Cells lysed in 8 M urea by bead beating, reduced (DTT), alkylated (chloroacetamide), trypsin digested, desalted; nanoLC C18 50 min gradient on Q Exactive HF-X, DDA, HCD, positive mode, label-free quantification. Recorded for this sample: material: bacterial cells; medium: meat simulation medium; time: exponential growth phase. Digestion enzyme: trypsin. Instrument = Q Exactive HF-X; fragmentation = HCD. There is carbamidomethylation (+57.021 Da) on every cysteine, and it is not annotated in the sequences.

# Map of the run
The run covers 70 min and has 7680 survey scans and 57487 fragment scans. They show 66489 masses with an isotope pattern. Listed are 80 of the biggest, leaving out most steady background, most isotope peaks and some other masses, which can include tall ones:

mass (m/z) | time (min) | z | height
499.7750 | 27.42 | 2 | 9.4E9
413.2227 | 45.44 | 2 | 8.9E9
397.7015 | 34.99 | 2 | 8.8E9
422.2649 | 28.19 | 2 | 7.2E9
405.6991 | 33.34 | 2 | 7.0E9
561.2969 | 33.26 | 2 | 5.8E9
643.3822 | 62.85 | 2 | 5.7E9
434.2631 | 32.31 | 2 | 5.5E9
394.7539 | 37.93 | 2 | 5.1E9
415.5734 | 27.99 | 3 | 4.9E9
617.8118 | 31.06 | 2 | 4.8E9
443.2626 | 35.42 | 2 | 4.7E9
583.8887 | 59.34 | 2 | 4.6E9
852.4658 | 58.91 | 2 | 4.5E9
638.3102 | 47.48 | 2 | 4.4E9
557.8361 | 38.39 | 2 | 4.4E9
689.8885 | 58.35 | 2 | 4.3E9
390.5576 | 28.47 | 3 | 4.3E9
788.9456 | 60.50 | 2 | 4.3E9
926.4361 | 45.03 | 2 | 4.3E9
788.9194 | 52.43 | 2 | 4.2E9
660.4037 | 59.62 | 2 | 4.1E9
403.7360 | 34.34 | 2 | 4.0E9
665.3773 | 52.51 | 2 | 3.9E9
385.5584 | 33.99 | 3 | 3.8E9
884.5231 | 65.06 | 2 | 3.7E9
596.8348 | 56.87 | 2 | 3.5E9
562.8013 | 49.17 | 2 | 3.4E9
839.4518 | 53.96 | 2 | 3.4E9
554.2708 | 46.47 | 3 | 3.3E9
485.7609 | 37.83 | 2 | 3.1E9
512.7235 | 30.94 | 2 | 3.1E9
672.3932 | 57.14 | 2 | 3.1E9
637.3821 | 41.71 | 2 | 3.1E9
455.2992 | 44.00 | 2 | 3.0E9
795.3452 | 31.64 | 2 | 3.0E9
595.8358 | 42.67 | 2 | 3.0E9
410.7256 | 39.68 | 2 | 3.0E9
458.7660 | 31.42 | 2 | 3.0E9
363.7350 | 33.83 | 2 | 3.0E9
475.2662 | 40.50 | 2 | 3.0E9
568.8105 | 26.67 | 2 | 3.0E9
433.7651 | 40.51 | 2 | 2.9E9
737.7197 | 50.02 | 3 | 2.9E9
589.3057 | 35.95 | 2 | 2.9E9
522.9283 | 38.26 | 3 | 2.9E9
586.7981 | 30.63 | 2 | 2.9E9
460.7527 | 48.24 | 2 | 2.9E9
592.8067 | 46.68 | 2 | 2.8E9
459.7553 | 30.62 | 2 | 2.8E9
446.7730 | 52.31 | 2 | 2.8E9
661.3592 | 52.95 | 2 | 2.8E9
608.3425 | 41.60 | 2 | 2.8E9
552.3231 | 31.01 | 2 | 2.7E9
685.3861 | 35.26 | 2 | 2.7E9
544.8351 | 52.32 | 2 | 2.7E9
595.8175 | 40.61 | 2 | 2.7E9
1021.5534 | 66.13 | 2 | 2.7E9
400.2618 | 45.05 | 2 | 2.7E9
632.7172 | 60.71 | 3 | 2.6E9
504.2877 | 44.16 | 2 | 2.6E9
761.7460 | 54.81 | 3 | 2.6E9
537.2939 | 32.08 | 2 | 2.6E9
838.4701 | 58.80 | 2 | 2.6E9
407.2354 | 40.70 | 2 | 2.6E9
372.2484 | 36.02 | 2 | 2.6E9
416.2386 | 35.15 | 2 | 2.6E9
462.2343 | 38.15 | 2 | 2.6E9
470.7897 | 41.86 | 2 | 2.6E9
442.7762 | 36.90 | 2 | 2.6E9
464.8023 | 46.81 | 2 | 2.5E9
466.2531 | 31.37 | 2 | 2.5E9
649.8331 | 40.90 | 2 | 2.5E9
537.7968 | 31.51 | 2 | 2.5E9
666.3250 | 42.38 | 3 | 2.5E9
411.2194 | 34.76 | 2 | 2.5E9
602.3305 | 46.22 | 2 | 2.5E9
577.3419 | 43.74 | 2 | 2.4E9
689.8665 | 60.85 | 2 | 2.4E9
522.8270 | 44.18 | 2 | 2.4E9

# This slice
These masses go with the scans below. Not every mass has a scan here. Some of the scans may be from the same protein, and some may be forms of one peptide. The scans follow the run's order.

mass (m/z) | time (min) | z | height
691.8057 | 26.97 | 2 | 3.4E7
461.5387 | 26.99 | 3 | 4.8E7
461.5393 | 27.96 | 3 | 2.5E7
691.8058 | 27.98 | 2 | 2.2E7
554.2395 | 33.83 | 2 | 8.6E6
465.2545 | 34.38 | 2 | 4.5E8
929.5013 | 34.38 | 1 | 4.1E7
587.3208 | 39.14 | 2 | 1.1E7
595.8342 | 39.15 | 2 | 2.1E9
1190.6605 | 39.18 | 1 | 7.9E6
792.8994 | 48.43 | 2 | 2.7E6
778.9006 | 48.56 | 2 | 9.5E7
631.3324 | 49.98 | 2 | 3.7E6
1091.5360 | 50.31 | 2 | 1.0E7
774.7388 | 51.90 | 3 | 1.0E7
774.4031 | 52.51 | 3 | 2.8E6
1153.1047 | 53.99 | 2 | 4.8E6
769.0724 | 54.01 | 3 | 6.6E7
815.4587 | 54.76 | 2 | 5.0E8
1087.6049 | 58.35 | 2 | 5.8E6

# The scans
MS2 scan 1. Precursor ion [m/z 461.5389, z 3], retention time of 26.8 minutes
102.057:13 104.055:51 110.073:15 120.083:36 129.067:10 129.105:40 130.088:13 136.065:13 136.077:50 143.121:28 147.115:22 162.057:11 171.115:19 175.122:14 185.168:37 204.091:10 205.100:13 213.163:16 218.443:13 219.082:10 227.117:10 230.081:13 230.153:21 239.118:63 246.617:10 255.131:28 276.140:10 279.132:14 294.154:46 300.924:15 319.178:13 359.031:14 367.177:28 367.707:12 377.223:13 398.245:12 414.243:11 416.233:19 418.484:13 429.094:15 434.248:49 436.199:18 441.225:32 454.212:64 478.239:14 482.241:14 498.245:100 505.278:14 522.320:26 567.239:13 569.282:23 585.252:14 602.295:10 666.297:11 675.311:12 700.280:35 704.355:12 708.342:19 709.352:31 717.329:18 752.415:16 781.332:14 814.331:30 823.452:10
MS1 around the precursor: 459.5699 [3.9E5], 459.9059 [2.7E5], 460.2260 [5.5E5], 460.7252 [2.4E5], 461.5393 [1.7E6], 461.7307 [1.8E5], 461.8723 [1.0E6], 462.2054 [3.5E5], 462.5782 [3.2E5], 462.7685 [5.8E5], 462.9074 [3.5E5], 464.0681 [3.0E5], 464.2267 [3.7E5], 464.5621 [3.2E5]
Proposed peptide: THQSMDNAGFM(ox)K
P(correct): 99%
Peaks accounted for: 104.055 is imm. M, 110.073 is imm. H, 120.083 is imm. F, 129.067 is internal-AG, 129.105 is y1-H2O, 130.088 is y1-NH3, 147.115 is y1, 205.100 is internal-GF, 219.082 is internal-SM, 230.081 is internal-DN, 230.153 is y2-CH4SO, 239.118 is b2, 276.140 is y2-H2O, 294.154 is y2, 367.177 is b3, 377.223 is y3-CH4SO, 434.248 is y4-CH4SO, 436.199 is b4-H2O, 441.225 is y3, 454.212 is b4, 498.245 is y4, 567.239 is b5-H2O, 569.282 is y5, 585.252 is b5, 666.297 is y6-NH3, 700.280 is b6, 781.332 is y7-NH3, 814.331 is b7

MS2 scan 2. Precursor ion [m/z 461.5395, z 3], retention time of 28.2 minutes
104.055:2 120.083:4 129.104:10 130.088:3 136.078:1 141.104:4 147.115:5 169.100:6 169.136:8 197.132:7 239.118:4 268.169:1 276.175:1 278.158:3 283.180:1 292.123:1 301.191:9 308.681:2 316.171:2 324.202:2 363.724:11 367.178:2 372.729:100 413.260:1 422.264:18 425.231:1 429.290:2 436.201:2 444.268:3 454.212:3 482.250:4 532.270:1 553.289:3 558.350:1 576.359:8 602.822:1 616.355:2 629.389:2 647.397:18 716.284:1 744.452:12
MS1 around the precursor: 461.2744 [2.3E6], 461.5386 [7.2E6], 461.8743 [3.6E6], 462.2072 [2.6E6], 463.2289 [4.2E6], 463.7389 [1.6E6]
Same precursor as scan 1. A modification may sit on another residue here, which would move the fragments between the two sites. Recurring here: that scan's b2, b3, b4 and y1.
Proposed peptide: THQSM(ox)DNAGFMK
P(correct): 90%
Peaks accounted for: 104.055 is imm. M, 120.083 is imm. F, 129.104 is y1-H2O, 130.088 is y1-NH3, 147.115 is y1, 239.118 is b2, 278.158 is y2, 292.123 is b5-H2O++, 367.178 is b3, 425.231 is y3, 436.201 is b4-H2O, 454.212 is b4, 482.250 is y4, 553.289 is y5, 716.284 is b6

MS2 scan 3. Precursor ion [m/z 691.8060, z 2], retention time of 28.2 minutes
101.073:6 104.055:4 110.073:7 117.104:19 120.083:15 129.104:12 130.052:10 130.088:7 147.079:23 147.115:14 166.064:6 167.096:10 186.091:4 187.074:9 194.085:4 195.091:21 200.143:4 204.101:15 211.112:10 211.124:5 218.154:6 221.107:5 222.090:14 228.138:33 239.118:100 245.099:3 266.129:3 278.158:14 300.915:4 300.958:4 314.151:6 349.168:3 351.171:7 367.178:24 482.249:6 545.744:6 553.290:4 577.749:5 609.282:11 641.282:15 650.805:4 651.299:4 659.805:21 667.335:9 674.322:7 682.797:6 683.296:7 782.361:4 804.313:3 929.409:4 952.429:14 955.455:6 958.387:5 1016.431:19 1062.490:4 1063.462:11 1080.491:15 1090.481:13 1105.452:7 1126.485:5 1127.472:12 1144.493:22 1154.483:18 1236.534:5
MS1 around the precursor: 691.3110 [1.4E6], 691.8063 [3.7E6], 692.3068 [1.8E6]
The same neutral mass as scan 2, in a different charge state and at about the same time. Recurring here: scan 2's b2, b3, y1, y2, y4 and y5.
Proposed peptide: THQSM(ox)DNAGFMK
P(correct): 99%
Peaks accounted for: 101.073 is imm. Q, 104.055 is imm. M, 110.073 is imm. H, 120.083 is imm. F, 129.104 is y1-H2O, 130.088 is y1-NH3, 147.115 is y1, 186.091 is internal-NA, 211.124 is a2, 221.107 is b2-H2O, 239.118 is b2, 266.129 is internal-HQ, 278.158 is y2, 349.168 is b3-H2O, 367.178 is b3, 482.249 is y4, 553.290 is y5, 609.282 is y11-CH4SO++, 641.282 is y11++, 659.805 is p-CH4SO++, 667.335 is y6, 682.797 is p-H2O++, 683.296 is p-NH3++, 782.361 is y7, 952.429 is y9-CH4SO, 958.387 is b9, 1016.431 is y9, 1080.491 is y10-CH4SO, 1105.452 is b10, 1126.485 is y10-H2O, 1127.472 is y10-NH3, 1144.493 is y10

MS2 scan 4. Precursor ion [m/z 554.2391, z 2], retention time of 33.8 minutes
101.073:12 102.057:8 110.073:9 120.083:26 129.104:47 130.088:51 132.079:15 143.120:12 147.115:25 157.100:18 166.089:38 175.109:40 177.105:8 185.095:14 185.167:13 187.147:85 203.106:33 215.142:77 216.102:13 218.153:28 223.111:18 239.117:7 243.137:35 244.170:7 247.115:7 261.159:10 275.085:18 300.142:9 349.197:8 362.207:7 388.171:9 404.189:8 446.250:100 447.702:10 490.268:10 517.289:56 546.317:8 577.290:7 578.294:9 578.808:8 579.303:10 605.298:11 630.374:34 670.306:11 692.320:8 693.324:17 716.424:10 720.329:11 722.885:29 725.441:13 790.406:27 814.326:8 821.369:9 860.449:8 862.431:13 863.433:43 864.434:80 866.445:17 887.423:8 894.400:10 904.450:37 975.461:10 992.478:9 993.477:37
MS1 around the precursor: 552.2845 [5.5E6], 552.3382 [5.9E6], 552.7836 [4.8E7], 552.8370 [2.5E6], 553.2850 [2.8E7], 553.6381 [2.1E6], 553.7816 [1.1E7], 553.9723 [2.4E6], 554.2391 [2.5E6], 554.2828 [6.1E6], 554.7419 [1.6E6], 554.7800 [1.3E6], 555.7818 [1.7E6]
Proposed peptide: THQSMDNAGF
P(correct): 40%
Peaks accounted for: 110.073 is imm. H, 120.083 is imm. F, 166.089 is y1, 223.111 is y2, 239.117 is b2, 814.326 is b7

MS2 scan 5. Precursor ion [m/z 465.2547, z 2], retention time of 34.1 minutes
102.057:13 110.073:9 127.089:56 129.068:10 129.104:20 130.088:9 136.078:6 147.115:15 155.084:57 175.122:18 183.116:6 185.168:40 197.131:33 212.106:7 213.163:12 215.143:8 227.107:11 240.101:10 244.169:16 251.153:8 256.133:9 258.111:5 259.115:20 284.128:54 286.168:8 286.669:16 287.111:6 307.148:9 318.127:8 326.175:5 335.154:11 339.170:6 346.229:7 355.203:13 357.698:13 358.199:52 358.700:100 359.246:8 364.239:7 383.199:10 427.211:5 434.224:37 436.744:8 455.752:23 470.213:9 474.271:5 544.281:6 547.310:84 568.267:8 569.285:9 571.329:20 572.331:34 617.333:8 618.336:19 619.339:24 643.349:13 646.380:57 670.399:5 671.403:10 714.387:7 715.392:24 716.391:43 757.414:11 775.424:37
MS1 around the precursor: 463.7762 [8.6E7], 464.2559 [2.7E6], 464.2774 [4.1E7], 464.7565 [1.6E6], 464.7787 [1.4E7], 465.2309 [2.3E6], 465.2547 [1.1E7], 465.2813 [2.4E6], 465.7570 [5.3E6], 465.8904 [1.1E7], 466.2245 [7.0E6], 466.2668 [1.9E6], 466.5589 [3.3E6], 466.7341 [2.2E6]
Proposed peptide: GPEVIVCR
P(correct): 99%
Peaks accounted for: 102.057 is imm. E, 127.089 is a2, 155.084 is b2, 175.122 is y1, 256.133 is a3, 284.128 is b3, 318.127 is y2-NH3, 326.175 is internal-PEV, 335.154 is y2, 355.203 is a4, 383.199 is b4, 434.224 is y3, 436.744 is y7++, 547.310 is y4, 646.380 is y5, 757.414 is y6-H2O, 775.424 is y6

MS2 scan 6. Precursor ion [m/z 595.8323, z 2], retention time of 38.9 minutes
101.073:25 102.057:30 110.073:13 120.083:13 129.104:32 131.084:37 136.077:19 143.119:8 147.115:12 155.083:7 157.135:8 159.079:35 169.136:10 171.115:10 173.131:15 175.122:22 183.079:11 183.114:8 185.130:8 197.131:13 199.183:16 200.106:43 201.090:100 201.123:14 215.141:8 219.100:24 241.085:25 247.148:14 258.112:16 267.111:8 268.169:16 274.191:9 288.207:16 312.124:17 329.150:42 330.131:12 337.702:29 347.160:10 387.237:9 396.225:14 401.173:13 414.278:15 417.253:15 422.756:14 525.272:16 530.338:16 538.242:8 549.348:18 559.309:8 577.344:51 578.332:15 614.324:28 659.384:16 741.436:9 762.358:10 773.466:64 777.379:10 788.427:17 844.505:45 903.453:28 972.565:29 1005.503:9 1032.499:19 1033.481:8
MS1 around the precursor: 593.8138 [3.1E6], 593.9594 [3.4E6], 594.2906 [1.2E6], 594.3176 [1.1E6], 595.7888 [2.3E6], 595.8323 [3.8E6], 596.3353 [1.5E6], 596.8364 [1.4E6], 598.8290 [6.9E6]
Proposed peptide: KVSVYPVAQEA
P(correct): 99%
Peaks accounted for: 101.073 is imm. Q, 102.057 is imm. E, 136.077 is imm. Y, 143.119 is internal-VA-CO, 169.136 is internal-PV-CO, 171.115 is internal-VA, 197.131 is internal-PV, 200.106 is internal-AQ, 201.090 is y2-H2O, 219.100 is y2, 258.112 is internal-QE, 268.169 is internal-PVA, 329.150 is y3-H2O, 330.131 is y3-NH3, 337.702 is b6++, 347.160 is y3, 387.237 is b7++, 401.173 is y4-NH3, 414.278 is b4, 422.756 is b8++, 525.272 is internal-PVAQE, 549.348 is a5, 577.344 is b5, 614.324 is y6, 773.466 is b7, 844.505 is b8, 972.565 is b9

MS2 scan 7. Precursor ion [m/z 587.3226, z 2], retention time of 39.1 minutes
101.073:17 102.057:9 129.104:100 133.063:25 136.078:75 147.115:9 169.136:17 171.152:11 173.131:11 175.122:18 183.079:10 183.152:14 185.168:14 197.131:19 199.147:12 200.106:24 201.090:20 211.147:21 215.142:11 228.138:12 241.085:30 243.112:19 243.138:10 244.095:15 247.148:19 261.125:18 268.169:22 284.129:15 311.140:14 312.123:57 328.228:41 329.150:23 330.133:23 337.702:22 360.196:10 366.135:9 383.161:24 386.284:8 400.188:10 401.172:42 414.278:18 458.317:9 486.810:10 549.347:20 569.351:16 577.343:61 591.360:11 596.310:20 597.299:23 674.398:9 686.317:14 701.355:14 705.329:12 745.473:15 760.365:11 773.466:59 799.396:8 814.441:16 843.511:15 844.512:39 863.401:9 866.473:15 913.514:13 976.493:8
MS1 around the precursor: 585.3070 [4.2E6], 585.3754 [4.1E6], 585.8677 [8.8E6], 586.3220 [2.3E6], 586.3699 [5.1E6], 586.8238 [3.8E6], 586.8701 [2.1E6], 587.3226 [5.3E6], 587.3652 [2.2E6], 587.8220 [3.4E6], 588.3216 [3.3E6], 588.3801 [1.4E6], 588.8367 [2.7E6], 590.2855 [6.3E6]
Against scan 6, the neutral mass is about 17.02 Da lighter. Recurring here: scan 6's b4, b5, b6++, b7 and b8. Moved by the same mass: that scan's y3 to 330.133, y6 to 597.299.
Proposed peptide: KVSVYPVAQ(-nh3)EA
P(correct): 55%
Peaks accounted for: 102.057 is imm. E, 136.078 is imm. Y, 201.090 is y2-H2O, 211.147 is b2-NH3, 268.169 is internal-PVA, 312.123 is y3-H2O, 330.133 is y3, 337.702 is b6++, 360.196 is internal-VYP, 383.161 is y4-H2O, 386.284 is a4, 401.172 is y4, 414.278 is b4, 549.347 is a5, 577.343 is b5, 597.299 is y6, 674.398 is b6, 745.473 is a7, 760.365 is y7, 773.466 is b7, 844.512 is b8

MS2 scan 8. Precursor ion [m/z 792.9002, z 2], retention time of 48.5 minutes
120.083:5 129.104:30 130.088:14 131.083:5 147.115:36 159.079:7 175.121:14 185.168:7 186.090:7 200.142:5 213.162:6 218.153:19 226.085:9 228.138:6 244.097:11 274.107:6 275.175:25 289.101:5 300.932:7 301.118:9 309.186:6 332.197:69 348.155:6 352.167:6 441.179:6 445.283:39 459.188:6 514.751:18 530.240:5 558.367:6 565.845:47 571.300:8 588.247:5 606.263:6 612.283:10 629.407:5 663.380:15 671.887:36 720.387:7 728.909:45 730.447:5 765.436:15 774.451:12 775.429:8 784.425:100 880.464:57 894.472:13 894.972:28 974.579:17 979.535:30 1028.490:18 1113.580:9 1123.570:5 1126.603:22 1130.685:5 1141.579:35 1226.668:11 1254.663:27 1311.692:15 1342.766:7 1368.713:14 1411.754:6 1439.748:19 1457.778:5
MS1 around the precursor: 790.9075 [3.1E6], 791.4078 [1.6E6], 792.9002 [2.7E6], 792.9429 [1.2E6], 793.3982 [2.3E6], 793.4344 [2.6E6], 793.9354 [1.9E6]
Proposed peptide: SADGQFVS(fo)GGSILYR
P(correct): 90%
Peaks accounted for: 120.083 is imm. F, 131.083 is a2, 159.079 is b2, 175.121 is y1, 244.097 is internal-ADG, 274.107 is b3, 301.118 is internal-DGQ, 441.179 is b5-H2O, 459.188 is b5, 588.247 is b6-H2O, 606.263 is b6, 765.436 is y7, 880.464 is y8, 979.535 is y9, 1126.603 is y10, 1254.663 is y11, 1311.692 is y12

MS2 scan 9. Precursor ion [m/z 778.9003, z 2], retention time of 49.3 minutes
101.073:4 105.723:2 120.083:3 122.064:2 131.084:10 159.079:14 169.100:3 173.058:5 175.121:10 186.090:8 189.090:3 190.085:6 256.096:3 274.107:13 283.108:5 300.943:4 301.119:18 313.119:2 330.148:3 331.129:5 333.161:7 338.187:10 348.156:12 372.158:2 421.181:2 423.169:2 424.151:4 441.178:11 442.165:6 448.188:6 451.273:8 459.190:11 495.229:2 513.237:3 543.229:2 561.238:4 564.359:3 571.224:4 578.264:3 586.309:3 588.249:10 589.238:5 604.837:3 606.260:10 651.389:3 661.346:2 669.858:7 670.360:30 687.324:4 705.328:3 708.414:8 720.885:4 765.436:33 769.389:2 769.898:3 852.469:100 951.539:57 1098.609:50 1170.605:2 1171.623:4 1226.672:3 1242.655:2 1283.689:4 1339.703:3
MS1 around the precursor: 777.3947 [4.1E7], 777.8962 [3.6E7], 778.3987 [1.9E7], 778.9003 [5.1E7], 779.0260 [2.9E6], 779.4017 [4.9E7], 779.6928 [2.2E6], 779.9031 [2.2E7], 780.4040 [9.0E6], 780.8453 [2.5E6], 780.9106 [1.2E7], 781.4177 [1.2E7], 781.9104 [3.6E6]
Relative to scan 8, the neutral mass is about 28.00 Da lighter. Shared peaks include scan 8's b2, b3, b5, b6, y1 and y7. Shifted by that mass: scan 8's y8 to 852.469, y9 to 951.539, y10 to 1098.609, y11 to 1226.672, y12 to 1283.689.
Proposed peptide: SADGQFVSGGSILYR
P(correct): 99%
Peaks accounted for: 101.073 is imm. Q, 120.083 is imm. F, 131.084 is a2, 159.079 is b2, 173.058 is internal-DG, 175.121 is y1, 186.090 is internal-GQ, 256.096 is b3-H2O, 274.107 is b3, 301.119 is internal-DGQ, 313.119 is b4-H2O, 331.129 is b4, 333.161 is internal-GQF, 338.187 is y2, 372.158 is internal-ADGQ, 441.178 is b5-H2O, 442.165 is b5-NH3, 448.188 is internal-DGQF, 451.273 is y3, 459.190 is b5, 564.359 is y4, 578.264 is a6, 588.249 is b6-H2O, 589.238 is b6-NH3, 604.837 is y11-H2O++, 606.260 is b6, 651.389 is y5, 687.324 is b7-H2O, 705.328 is b7, 708.414 is y6, 765.436 is y7, 769.898 is p-H2O++, 852.469 is y8, 951.539 is y9, 1098.609 is y10, 1226.672 is y11, 1283.689 is y12

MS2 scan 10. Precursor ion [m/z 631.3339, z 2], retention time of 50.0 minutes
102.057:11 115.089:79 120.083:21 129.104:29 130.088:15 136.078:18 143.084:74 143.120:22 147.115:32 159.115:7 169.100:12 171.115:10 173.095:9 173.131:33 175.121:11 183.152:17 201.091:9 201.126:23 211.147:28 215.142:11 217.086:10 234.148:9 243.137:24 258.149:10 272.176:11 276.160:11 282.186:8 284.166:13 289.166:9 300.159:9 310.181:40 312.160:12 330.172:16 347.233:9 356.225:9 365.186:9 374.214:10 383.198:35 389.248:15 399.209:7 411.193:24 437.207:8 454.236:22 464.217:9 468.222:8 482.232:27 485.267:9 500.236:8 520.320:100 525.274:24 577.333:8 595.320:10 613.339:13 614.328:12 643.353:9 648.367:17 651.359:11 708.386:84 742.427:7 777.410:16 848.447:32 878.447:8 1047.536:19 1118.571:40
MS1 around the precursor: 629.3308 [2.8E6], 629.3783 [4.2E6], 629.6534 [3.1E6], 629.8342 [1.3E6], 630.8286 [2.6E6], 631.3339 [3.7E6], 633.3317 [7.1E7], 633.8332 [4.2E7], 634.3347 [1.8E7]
Proposed peptide: unidentified

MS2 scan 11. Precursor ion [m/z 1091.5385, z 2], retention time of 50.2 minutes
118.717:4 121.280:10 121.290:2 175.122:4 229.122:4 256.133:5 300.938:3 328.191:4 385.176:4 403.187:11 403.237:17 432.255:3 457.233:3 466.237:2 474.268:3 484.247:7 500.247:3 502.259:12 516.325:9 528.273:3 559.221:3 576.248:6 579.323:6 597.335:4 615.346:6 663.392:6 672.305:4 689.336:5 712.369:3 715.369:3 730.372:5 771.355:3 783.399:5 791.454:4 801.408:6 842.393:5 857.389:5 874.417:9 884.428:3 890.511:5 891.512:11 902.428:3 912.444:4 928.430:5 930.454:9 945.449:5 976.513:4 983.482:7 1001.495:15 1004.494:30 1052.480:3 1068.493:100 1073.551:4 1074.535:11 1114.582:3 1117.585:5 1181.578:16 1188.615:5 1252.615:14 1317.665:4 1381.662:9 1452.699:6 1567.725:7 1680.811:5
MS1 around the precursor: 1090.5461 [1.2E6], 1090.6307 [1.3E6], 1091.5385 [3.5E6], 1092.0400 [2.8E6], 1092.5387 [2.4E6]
Proposed peptide: SSVEVLDAEAIPEAM(ox)TNAYR
P(correct): 99%
Peaks accounted for: 175.122 is y1, 229.122 is internal-VE, 256.133 is b3-H2O, 328.191 is internal-VEV, 385.176 is b4-H2O, 403.187 is b4, 457.233 is internal-EVLD, 484.247 is b5-H2O, 502.259 is b5, 597.335 is b6-H2O, 615.346 is b6, 730.372 is b7, 771.355 is y6, 783.399 is b8-H2O, 801.408 is b8, 842.393 is y7, 912.444 is b9-H2O, 930.454 is b9, 983.482 is b10-H2O, 1001.495 is b10, 1004.494 is y18++, 1068.493 is y9, 1114.582 is b11, 1117.585 is y10-CH4SO, 1181.578 is y10, 1188.615 is y11-CH4SO, 1252.615 is y11, 1317.665 is y12-CH4SO, 1381.662 is y12, 1452.699 is y13, 1567.725 is y14, 1680.811 is y15

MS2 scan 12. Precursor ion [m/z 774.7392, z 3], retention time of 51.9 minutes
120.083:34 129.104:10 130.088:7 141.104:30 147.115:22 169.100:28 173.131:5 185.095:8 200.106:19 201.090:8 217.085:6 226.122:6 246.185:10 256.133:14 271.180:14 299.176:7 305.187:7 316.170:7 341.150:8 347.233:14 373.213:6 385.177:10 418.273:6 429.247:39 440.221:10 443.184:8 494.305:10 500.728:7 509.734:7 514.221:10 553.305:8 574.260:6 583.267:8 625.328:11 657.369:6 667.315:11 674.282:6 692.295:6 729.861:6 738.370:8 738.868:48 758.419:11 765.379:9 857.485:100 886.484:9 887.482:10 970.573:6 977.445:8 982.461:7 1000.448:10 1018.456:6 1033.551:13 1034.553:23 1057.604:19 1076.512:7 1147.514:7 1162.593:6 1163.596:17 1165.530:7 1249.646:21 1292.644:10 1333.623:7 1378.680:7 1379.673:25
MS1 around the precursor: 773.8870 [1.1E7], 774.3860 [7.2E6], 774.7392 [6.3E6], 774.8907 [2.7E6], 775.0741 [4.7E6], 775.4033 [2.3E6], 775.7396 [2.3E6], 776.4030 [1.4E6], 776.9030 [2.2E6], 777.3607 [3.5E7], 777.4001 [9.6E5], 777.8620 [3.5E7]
Proposed peptide: EAMM(ox)GRPGATFVSIPQDVISAK as its M+1 isotope
P(correct): 70%
Not ruled out: EAM(ox)MGRPGATFVSIPQDVISAK as its M+1 isotope (prob. 20%)
The peaks do not settle the modification site.
Peaks accounted for (top candidate): 120.083 is imm. F, 129.104 is y1-H2O, 130.088 is y1-NH3, 147.115 is y1, 201.090 is b2, 226.122 is internal-PQ, 305.187 is y3, 341.150 is internal-PQD, 418.273 is y4, 429.247 is y8++, 440.221 is internal-PQDV, 500.728 is b10-H2O++, 509.734 is b10++, 553.305 is internal-PQDVI, 574.260 is b11-H2O++, 583.267 is b11++, 667.315 is b13-H2O++, 674.282 is b6-H2O, 692.295 is b6, 758.419 is y15-NH3++, 857.485 is y8, 970.573 is y9, 1000.448 is b10-H2O, 1018.456 is b10, 1057.604 is y10, 1147.514 is b11-H2O, 1165.530 is b11, 1333.623 is b13-H2O

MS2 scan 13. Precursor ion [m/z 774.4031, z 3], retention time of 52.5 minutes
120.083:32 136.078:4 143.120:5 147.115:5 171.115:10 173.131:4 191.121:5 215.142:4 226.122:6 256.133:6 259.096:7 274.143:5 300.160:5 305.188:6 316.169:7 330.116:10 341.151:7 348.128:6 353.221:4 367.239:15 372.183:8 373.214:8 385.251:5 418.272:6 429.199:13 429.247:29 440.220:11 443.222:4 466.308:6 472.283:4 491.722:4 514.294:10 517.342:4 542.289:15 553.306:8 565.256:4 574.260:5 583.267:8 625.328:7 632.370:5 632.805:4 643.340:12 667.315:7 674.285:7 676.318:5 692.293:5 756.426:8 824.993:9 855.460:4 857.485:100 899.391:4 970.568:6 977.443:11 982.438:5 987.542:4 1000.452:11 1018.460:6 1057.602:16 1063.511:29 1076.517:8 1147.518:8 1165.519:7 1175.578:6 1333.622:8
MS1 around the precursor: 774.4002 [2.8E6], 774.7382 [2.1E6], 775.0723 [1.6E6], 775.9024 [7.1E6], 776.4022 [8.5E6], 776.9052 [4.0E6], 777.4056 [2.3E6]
Proposed peptide: EAM(ox)MGRPGATFVSIPQDVISAK
P(correct): 99%
Peaks accounted for: 120.083 is imm. F, 147.115 is y1, 226.122 is internal-PQ, 305.188 is y3, 330.116 is b3-H2O, 341.151 is internal-PQD, 348.128 is b3, 418.272 is y4, 429.247 is y8++, 440.220 is internal-PQDV, 517.342 is y5, 553.306 is internal-PQDVI, 574.260 is b11-H2O++, 583.267 is b11++, 632.370 is y6, 632.805 is b12++, 667.315 is b13-H2O++, 674.285 is b6-H2O, 676.318 is b13++, 692.293 is b6, 857.485 is y8, 899.391 is b9-H2O, 970.568 is y9, 987.542 is y19++, 1000.452 is b10-H2O, 1018.460 is b10, 1057.602 is y10, 1147.518 is b11-H2O, 1165.519 is b11, 1333.622 is b13-H2O

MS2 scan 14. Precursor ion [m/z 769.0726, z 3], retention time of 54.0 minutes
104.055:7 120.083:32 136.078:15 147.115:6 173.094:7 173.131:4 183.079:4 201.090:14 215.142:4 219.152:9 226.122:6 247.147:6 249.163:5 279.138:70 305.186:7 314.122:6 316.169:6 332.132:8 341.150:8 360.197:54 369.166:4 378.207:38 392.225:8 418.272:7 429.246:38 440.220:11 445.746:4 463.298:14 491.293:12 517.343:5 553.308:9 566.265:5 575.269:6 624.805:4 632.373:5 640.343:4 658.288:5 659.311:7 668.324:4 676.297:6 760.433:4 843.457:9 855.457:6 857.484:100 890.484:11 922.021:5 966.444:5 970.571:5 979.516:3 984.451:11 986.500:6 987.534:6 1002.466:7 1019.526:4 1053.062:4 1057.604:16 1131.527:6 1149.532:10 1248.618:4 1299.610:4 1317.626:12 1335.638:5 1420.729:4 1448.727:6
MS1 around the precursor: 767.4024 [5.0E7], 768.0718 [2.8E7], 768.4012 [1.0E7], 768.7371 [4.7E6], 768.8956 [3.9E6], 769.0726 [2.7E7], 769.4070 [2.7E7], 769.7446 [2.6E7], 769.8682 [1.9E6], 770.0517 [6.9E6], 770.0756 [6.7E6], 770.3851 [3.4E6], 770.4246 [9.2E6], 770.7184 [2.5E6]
Against scan 13, this peptide measures about 15.99 Da lighter. The peaks in common include scan 13's y4, y5, y6, y8, y8++, y9, y10 and y19++. Shifted by that mass, divided by the ion's charge: that scan's b3 to 332.132, b6 to 676.297, b10 to 1002.466, b11 to 1149.532, b11++ to 575.269.
Proposed peptide: EAMMGRPGATFVSIPQDVISAK
P(correct): 99%
Peaks accounted for: 104.055 is imm. M, 120.083 is imm. F, 147.115 is y1, 173.094 is a2, 183.079 is b2-H2O, 201.090 is b2, 219.152 is internal-FV-CO, 226.122 is internal-PQ, 247.147 is internal-FV, 305.186 is y3, 314.122 is b3-H2O, 332.132 is b3, 341.150 is internal-PQD, 418.272 is y4, 429.246 is y8++, 440.220 is internal-PQDV, 517.343 is y5, 553.308 is internal-PQDVI, 566.265 is b11-H2O++, 575.269 is b11++, 624.805 is b12++, 632.373 is y6, 640.343 is internal-PQDVIS, 658.288 is b6-H2O, 659.311 is b13-H2O++, 668.324 is b13++, 676.297 is b6, 760.433 is y7, 857.484 is y8, 922.021 is y18++, 970.571 is y9, 984.451 is b10-H2O, 987.534 is y19++, 1002.466 is b10, 1053.062 is y20++, 1057.604 is y10, 1131.527 is b11-H2O, 1149.532 is b11, 1317.626 is b13-H2O, 1335.638 is b13, 1420.729 is a14, 1448.727 is b14

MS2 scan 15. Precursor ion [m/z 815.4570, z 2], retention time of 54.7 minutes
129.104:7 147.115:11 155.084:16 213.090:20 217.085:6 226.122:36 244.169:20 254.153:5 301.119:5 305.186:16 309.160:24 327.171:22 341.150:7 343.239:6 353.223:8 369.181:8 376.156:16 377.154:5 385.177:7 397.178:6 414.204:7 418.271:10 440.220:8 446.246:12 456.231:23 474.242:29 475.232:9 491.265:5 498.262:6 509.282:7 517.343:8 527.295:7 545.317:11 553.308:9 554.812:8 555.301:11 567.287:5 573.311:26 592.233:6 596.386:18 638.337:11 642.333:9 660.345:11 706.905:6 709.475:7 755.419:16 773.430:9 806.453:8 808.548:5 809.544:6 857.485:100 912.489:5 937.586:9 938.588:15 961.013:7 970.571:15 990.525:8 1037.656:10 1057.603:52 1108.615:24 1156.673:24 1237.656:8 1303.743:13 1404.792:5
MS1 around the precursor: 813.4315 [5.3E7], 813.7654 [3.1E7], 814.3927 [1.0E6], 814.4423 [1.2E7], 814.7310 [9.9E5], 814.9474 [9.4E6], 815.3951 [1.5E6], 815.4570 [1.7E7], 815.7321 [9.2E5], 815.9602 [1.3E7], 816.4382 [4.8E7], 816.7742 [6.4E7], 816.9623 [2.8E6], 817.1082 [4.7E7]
Relative to scan 14, this peptide measures about 675.30 Da lighter. The peaks in common include that scan's y1, y3, y4, y5, y8, y9 and y10. Moved by the same mass: that scan's b10 to 327.171 (b4 here), b11 to 474.242 (b5 here), b13 to 660.345 (b7 here), b14 to 773.430 (b8 here).
Proposed peptide: PGATFVSIPQDVISAK
P(correct): 99%
Peaks accounted for: 129.104 is y1-H2O, 147.115 is y1, 155.084 is b2, 226.122 is b3, 305.186 is y3, 309.160 is b4-H2O, 327.171 is b4, 341.150 is internal-PQD, 418.271 is y4, 440.220 is internal-PQDV, 446.246 is a5, 456.231 is b5-H2O, 474.242 is b5, 517.343 is y5, 545.317 is a6, 553.308 is internal-PQDVI, 555.301 is b6-H2O, 573.311 is b6, 642.333 is b7-H2O, 660.345 is b7, 755.419 is b8-H2O, 773.430 is b8, 806.453 is p-H2O++, 857.485 is y8, 970.571 is y9, 1057.603 is y10, 1156.673 is y11, 1303.743 is y12, 1404.792 is y13

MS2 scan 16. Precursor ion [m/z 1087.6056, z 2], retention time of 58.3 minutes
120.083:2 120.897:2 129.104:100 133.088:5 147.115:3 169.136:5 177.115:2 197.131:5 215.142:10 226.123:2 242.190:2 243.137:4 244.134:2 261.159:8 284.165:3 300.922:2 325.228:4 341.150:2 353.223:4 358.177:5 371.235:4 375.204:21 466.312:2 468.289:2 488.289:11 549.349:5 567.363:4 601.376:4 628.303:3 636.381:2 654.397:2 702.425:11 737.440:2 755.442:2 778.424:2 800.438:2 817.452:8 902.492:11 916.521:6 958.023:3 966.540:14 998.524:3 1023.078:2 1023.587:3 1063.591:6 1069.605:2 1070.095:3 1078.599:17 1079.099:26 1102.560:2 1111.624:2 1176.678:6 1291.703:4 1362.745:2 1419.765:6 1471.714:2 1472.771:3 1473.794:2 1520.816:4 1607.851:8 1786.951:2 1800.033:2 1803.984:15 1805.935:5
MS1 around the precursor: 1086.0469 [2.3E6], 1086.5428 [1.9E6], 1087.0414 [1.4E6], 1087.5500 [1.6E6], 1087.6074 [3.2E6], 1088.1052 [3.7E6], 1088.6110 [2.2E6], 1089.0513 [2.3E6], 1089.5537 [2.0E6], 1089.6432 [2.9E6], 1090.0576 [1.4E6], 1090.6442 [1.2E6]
Proposed peptide: EIKPVSTGADLFVDTLINNK
P(correct): 99%
Peaks accounted for: 120.083 is imm. F, 129.104 is y1-H2O, 147.115 is y1, 169.136 is internal-PV-CO, 197.131 is internal-PV, 215.142 is a2, 242.190 is internal-IK, 243.137 is b2, 244.134 is y2-NH3, 261.159 is y2, 284.165 is internal-PVS, 325.228 is internal-KPV, 353.223 is b3-H2O, 358.177 is y3-NH3, 371.235 is b3, 375.204 is y3, 468.289 is b4, 488.289 is y4, 549.349 is b5-H2O, 567.363 is b5, 601.376 is y5, 636.381 is b6-H2O, 654.397 is b6, 702.425 is y6, 755.442 is b7, 817.452 is y7, 902.492 is y17++, 916.521 is y8, 958.023 is y18-NH3++, 966.540 is y18++, 998.524 is b10, 1023.078 is y19++, 1023.587 is y19++ iso1, 1063.591 is y9, 1078.599 is p-H2O++, 1079.099 is p-NH3++, 1111.624 is b11, 1176.678 is y10, 1291.703 is y11, 1362.745 is y12, 1419.765 is y13, 1472.771 is b14, 1520.816 is y14, 1607.851 is y15, 1786.951 is y17-NH3, 1803.984 is y17

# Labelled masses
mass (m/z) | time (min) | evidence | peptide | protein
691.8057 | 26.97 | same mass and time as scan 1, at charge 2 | THQSMDNAGFM(ox)K | Acetolactate synthase AlsS (A0A1D2LI52)
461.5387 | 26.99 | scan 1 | THQSMDNAGFM(ox)K | Acetolactate synthase AlsS (A0A1D2LI52)
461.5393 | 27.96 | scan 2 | THQSM(ox)DNAGFMK | Acetolactate synthase AlsS (A0A1D2LI52)
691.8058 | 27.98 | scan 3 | THQSM(ox)DNAGFMK | Acetolactate synthase AlsS (A0A1D2LI52)
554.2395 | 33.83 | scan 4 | THQSMDNAGF (only a guess) | Acetolactate synthase AlsS (A0A1D2LI52), if the peptide is right
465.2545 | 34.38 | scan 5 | GPEVIVCR | Acetolactate synthase AlsS (A0A1D2LI52)
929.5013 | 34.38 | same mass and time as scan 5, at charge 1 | GPEVIVCR | Acetolactate synthase AlsS (A0A1D2LI52)
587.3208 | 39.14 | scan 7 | KVSVYPVAQ(-nh3)EA (uncertain) | rpmA, if the peptide is right
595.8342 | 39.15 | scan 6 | KVSVYPVAQEA | rpmA
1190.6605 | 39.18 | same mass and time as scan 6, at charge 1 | KVSVYPVAQEA | rpmA
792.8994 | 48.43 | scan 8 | SADGQFVS(fo)GGSILYR | rpmA
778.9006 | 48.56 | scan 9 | SADGQFVSGGSILYR | rpmA
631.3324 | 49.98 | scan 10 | not assigned | -
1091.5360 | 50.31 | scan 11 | SSVEVLDAEAIPEAM(ox)TNAYR | Acetolactate synthase AlsS (A0A1D2LI52)
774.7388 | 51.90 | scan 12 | EAMM(ox)GRPGATFVSIPQDVISAK as its M+1 isotope (site uncertain) | Acetolactate synthase AlsS (A0A1D2LI52)
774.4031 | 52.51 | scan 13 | EAM(ox)MGRPGATFVSIPQDVISAK | Acetolactate synthase AlsS (A0A1D2LI52)
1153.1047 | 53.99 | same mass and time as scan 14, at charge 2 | EAMMGRPGATFVSIPQDVISAK | Acetolactate synthase AlsS (A0A1D2LI52)
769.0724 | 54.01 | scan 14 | EAMMGRPGATFVSIPQDVISAK | Acetolactate synthase AlsS (A0A1D2LI52)
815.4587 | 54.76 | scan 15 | PGATFVSIPQDVISAK | Acetolactate synthase AlsS (A0A1D2LI52)
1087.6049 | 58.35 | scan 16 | EIKPVSTGADLFVDTLINNK | Acetolactate synthase AlsS (A0A1D2LI52)

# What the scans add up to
- Scans 1, 2, 3, 5, 11, 12, 13, 14, 15 and 16: 6 peptides of Acetolactate synthase AlsS (CNY62_11360, A0A1D2LI52). These scans cover residues 7-26, 49-56, 119-130 and 135-176 of its 562 residues. Scan 4 may belong here too.
- Scans 6, 8 and 9: 2 peptides of Large ribosomal subunit protein bL27 (rpmA, A0A1D2LZK1). These scans cover residues 34-48 and 87-97 of its 97 residues. Scan 7 may belong here too.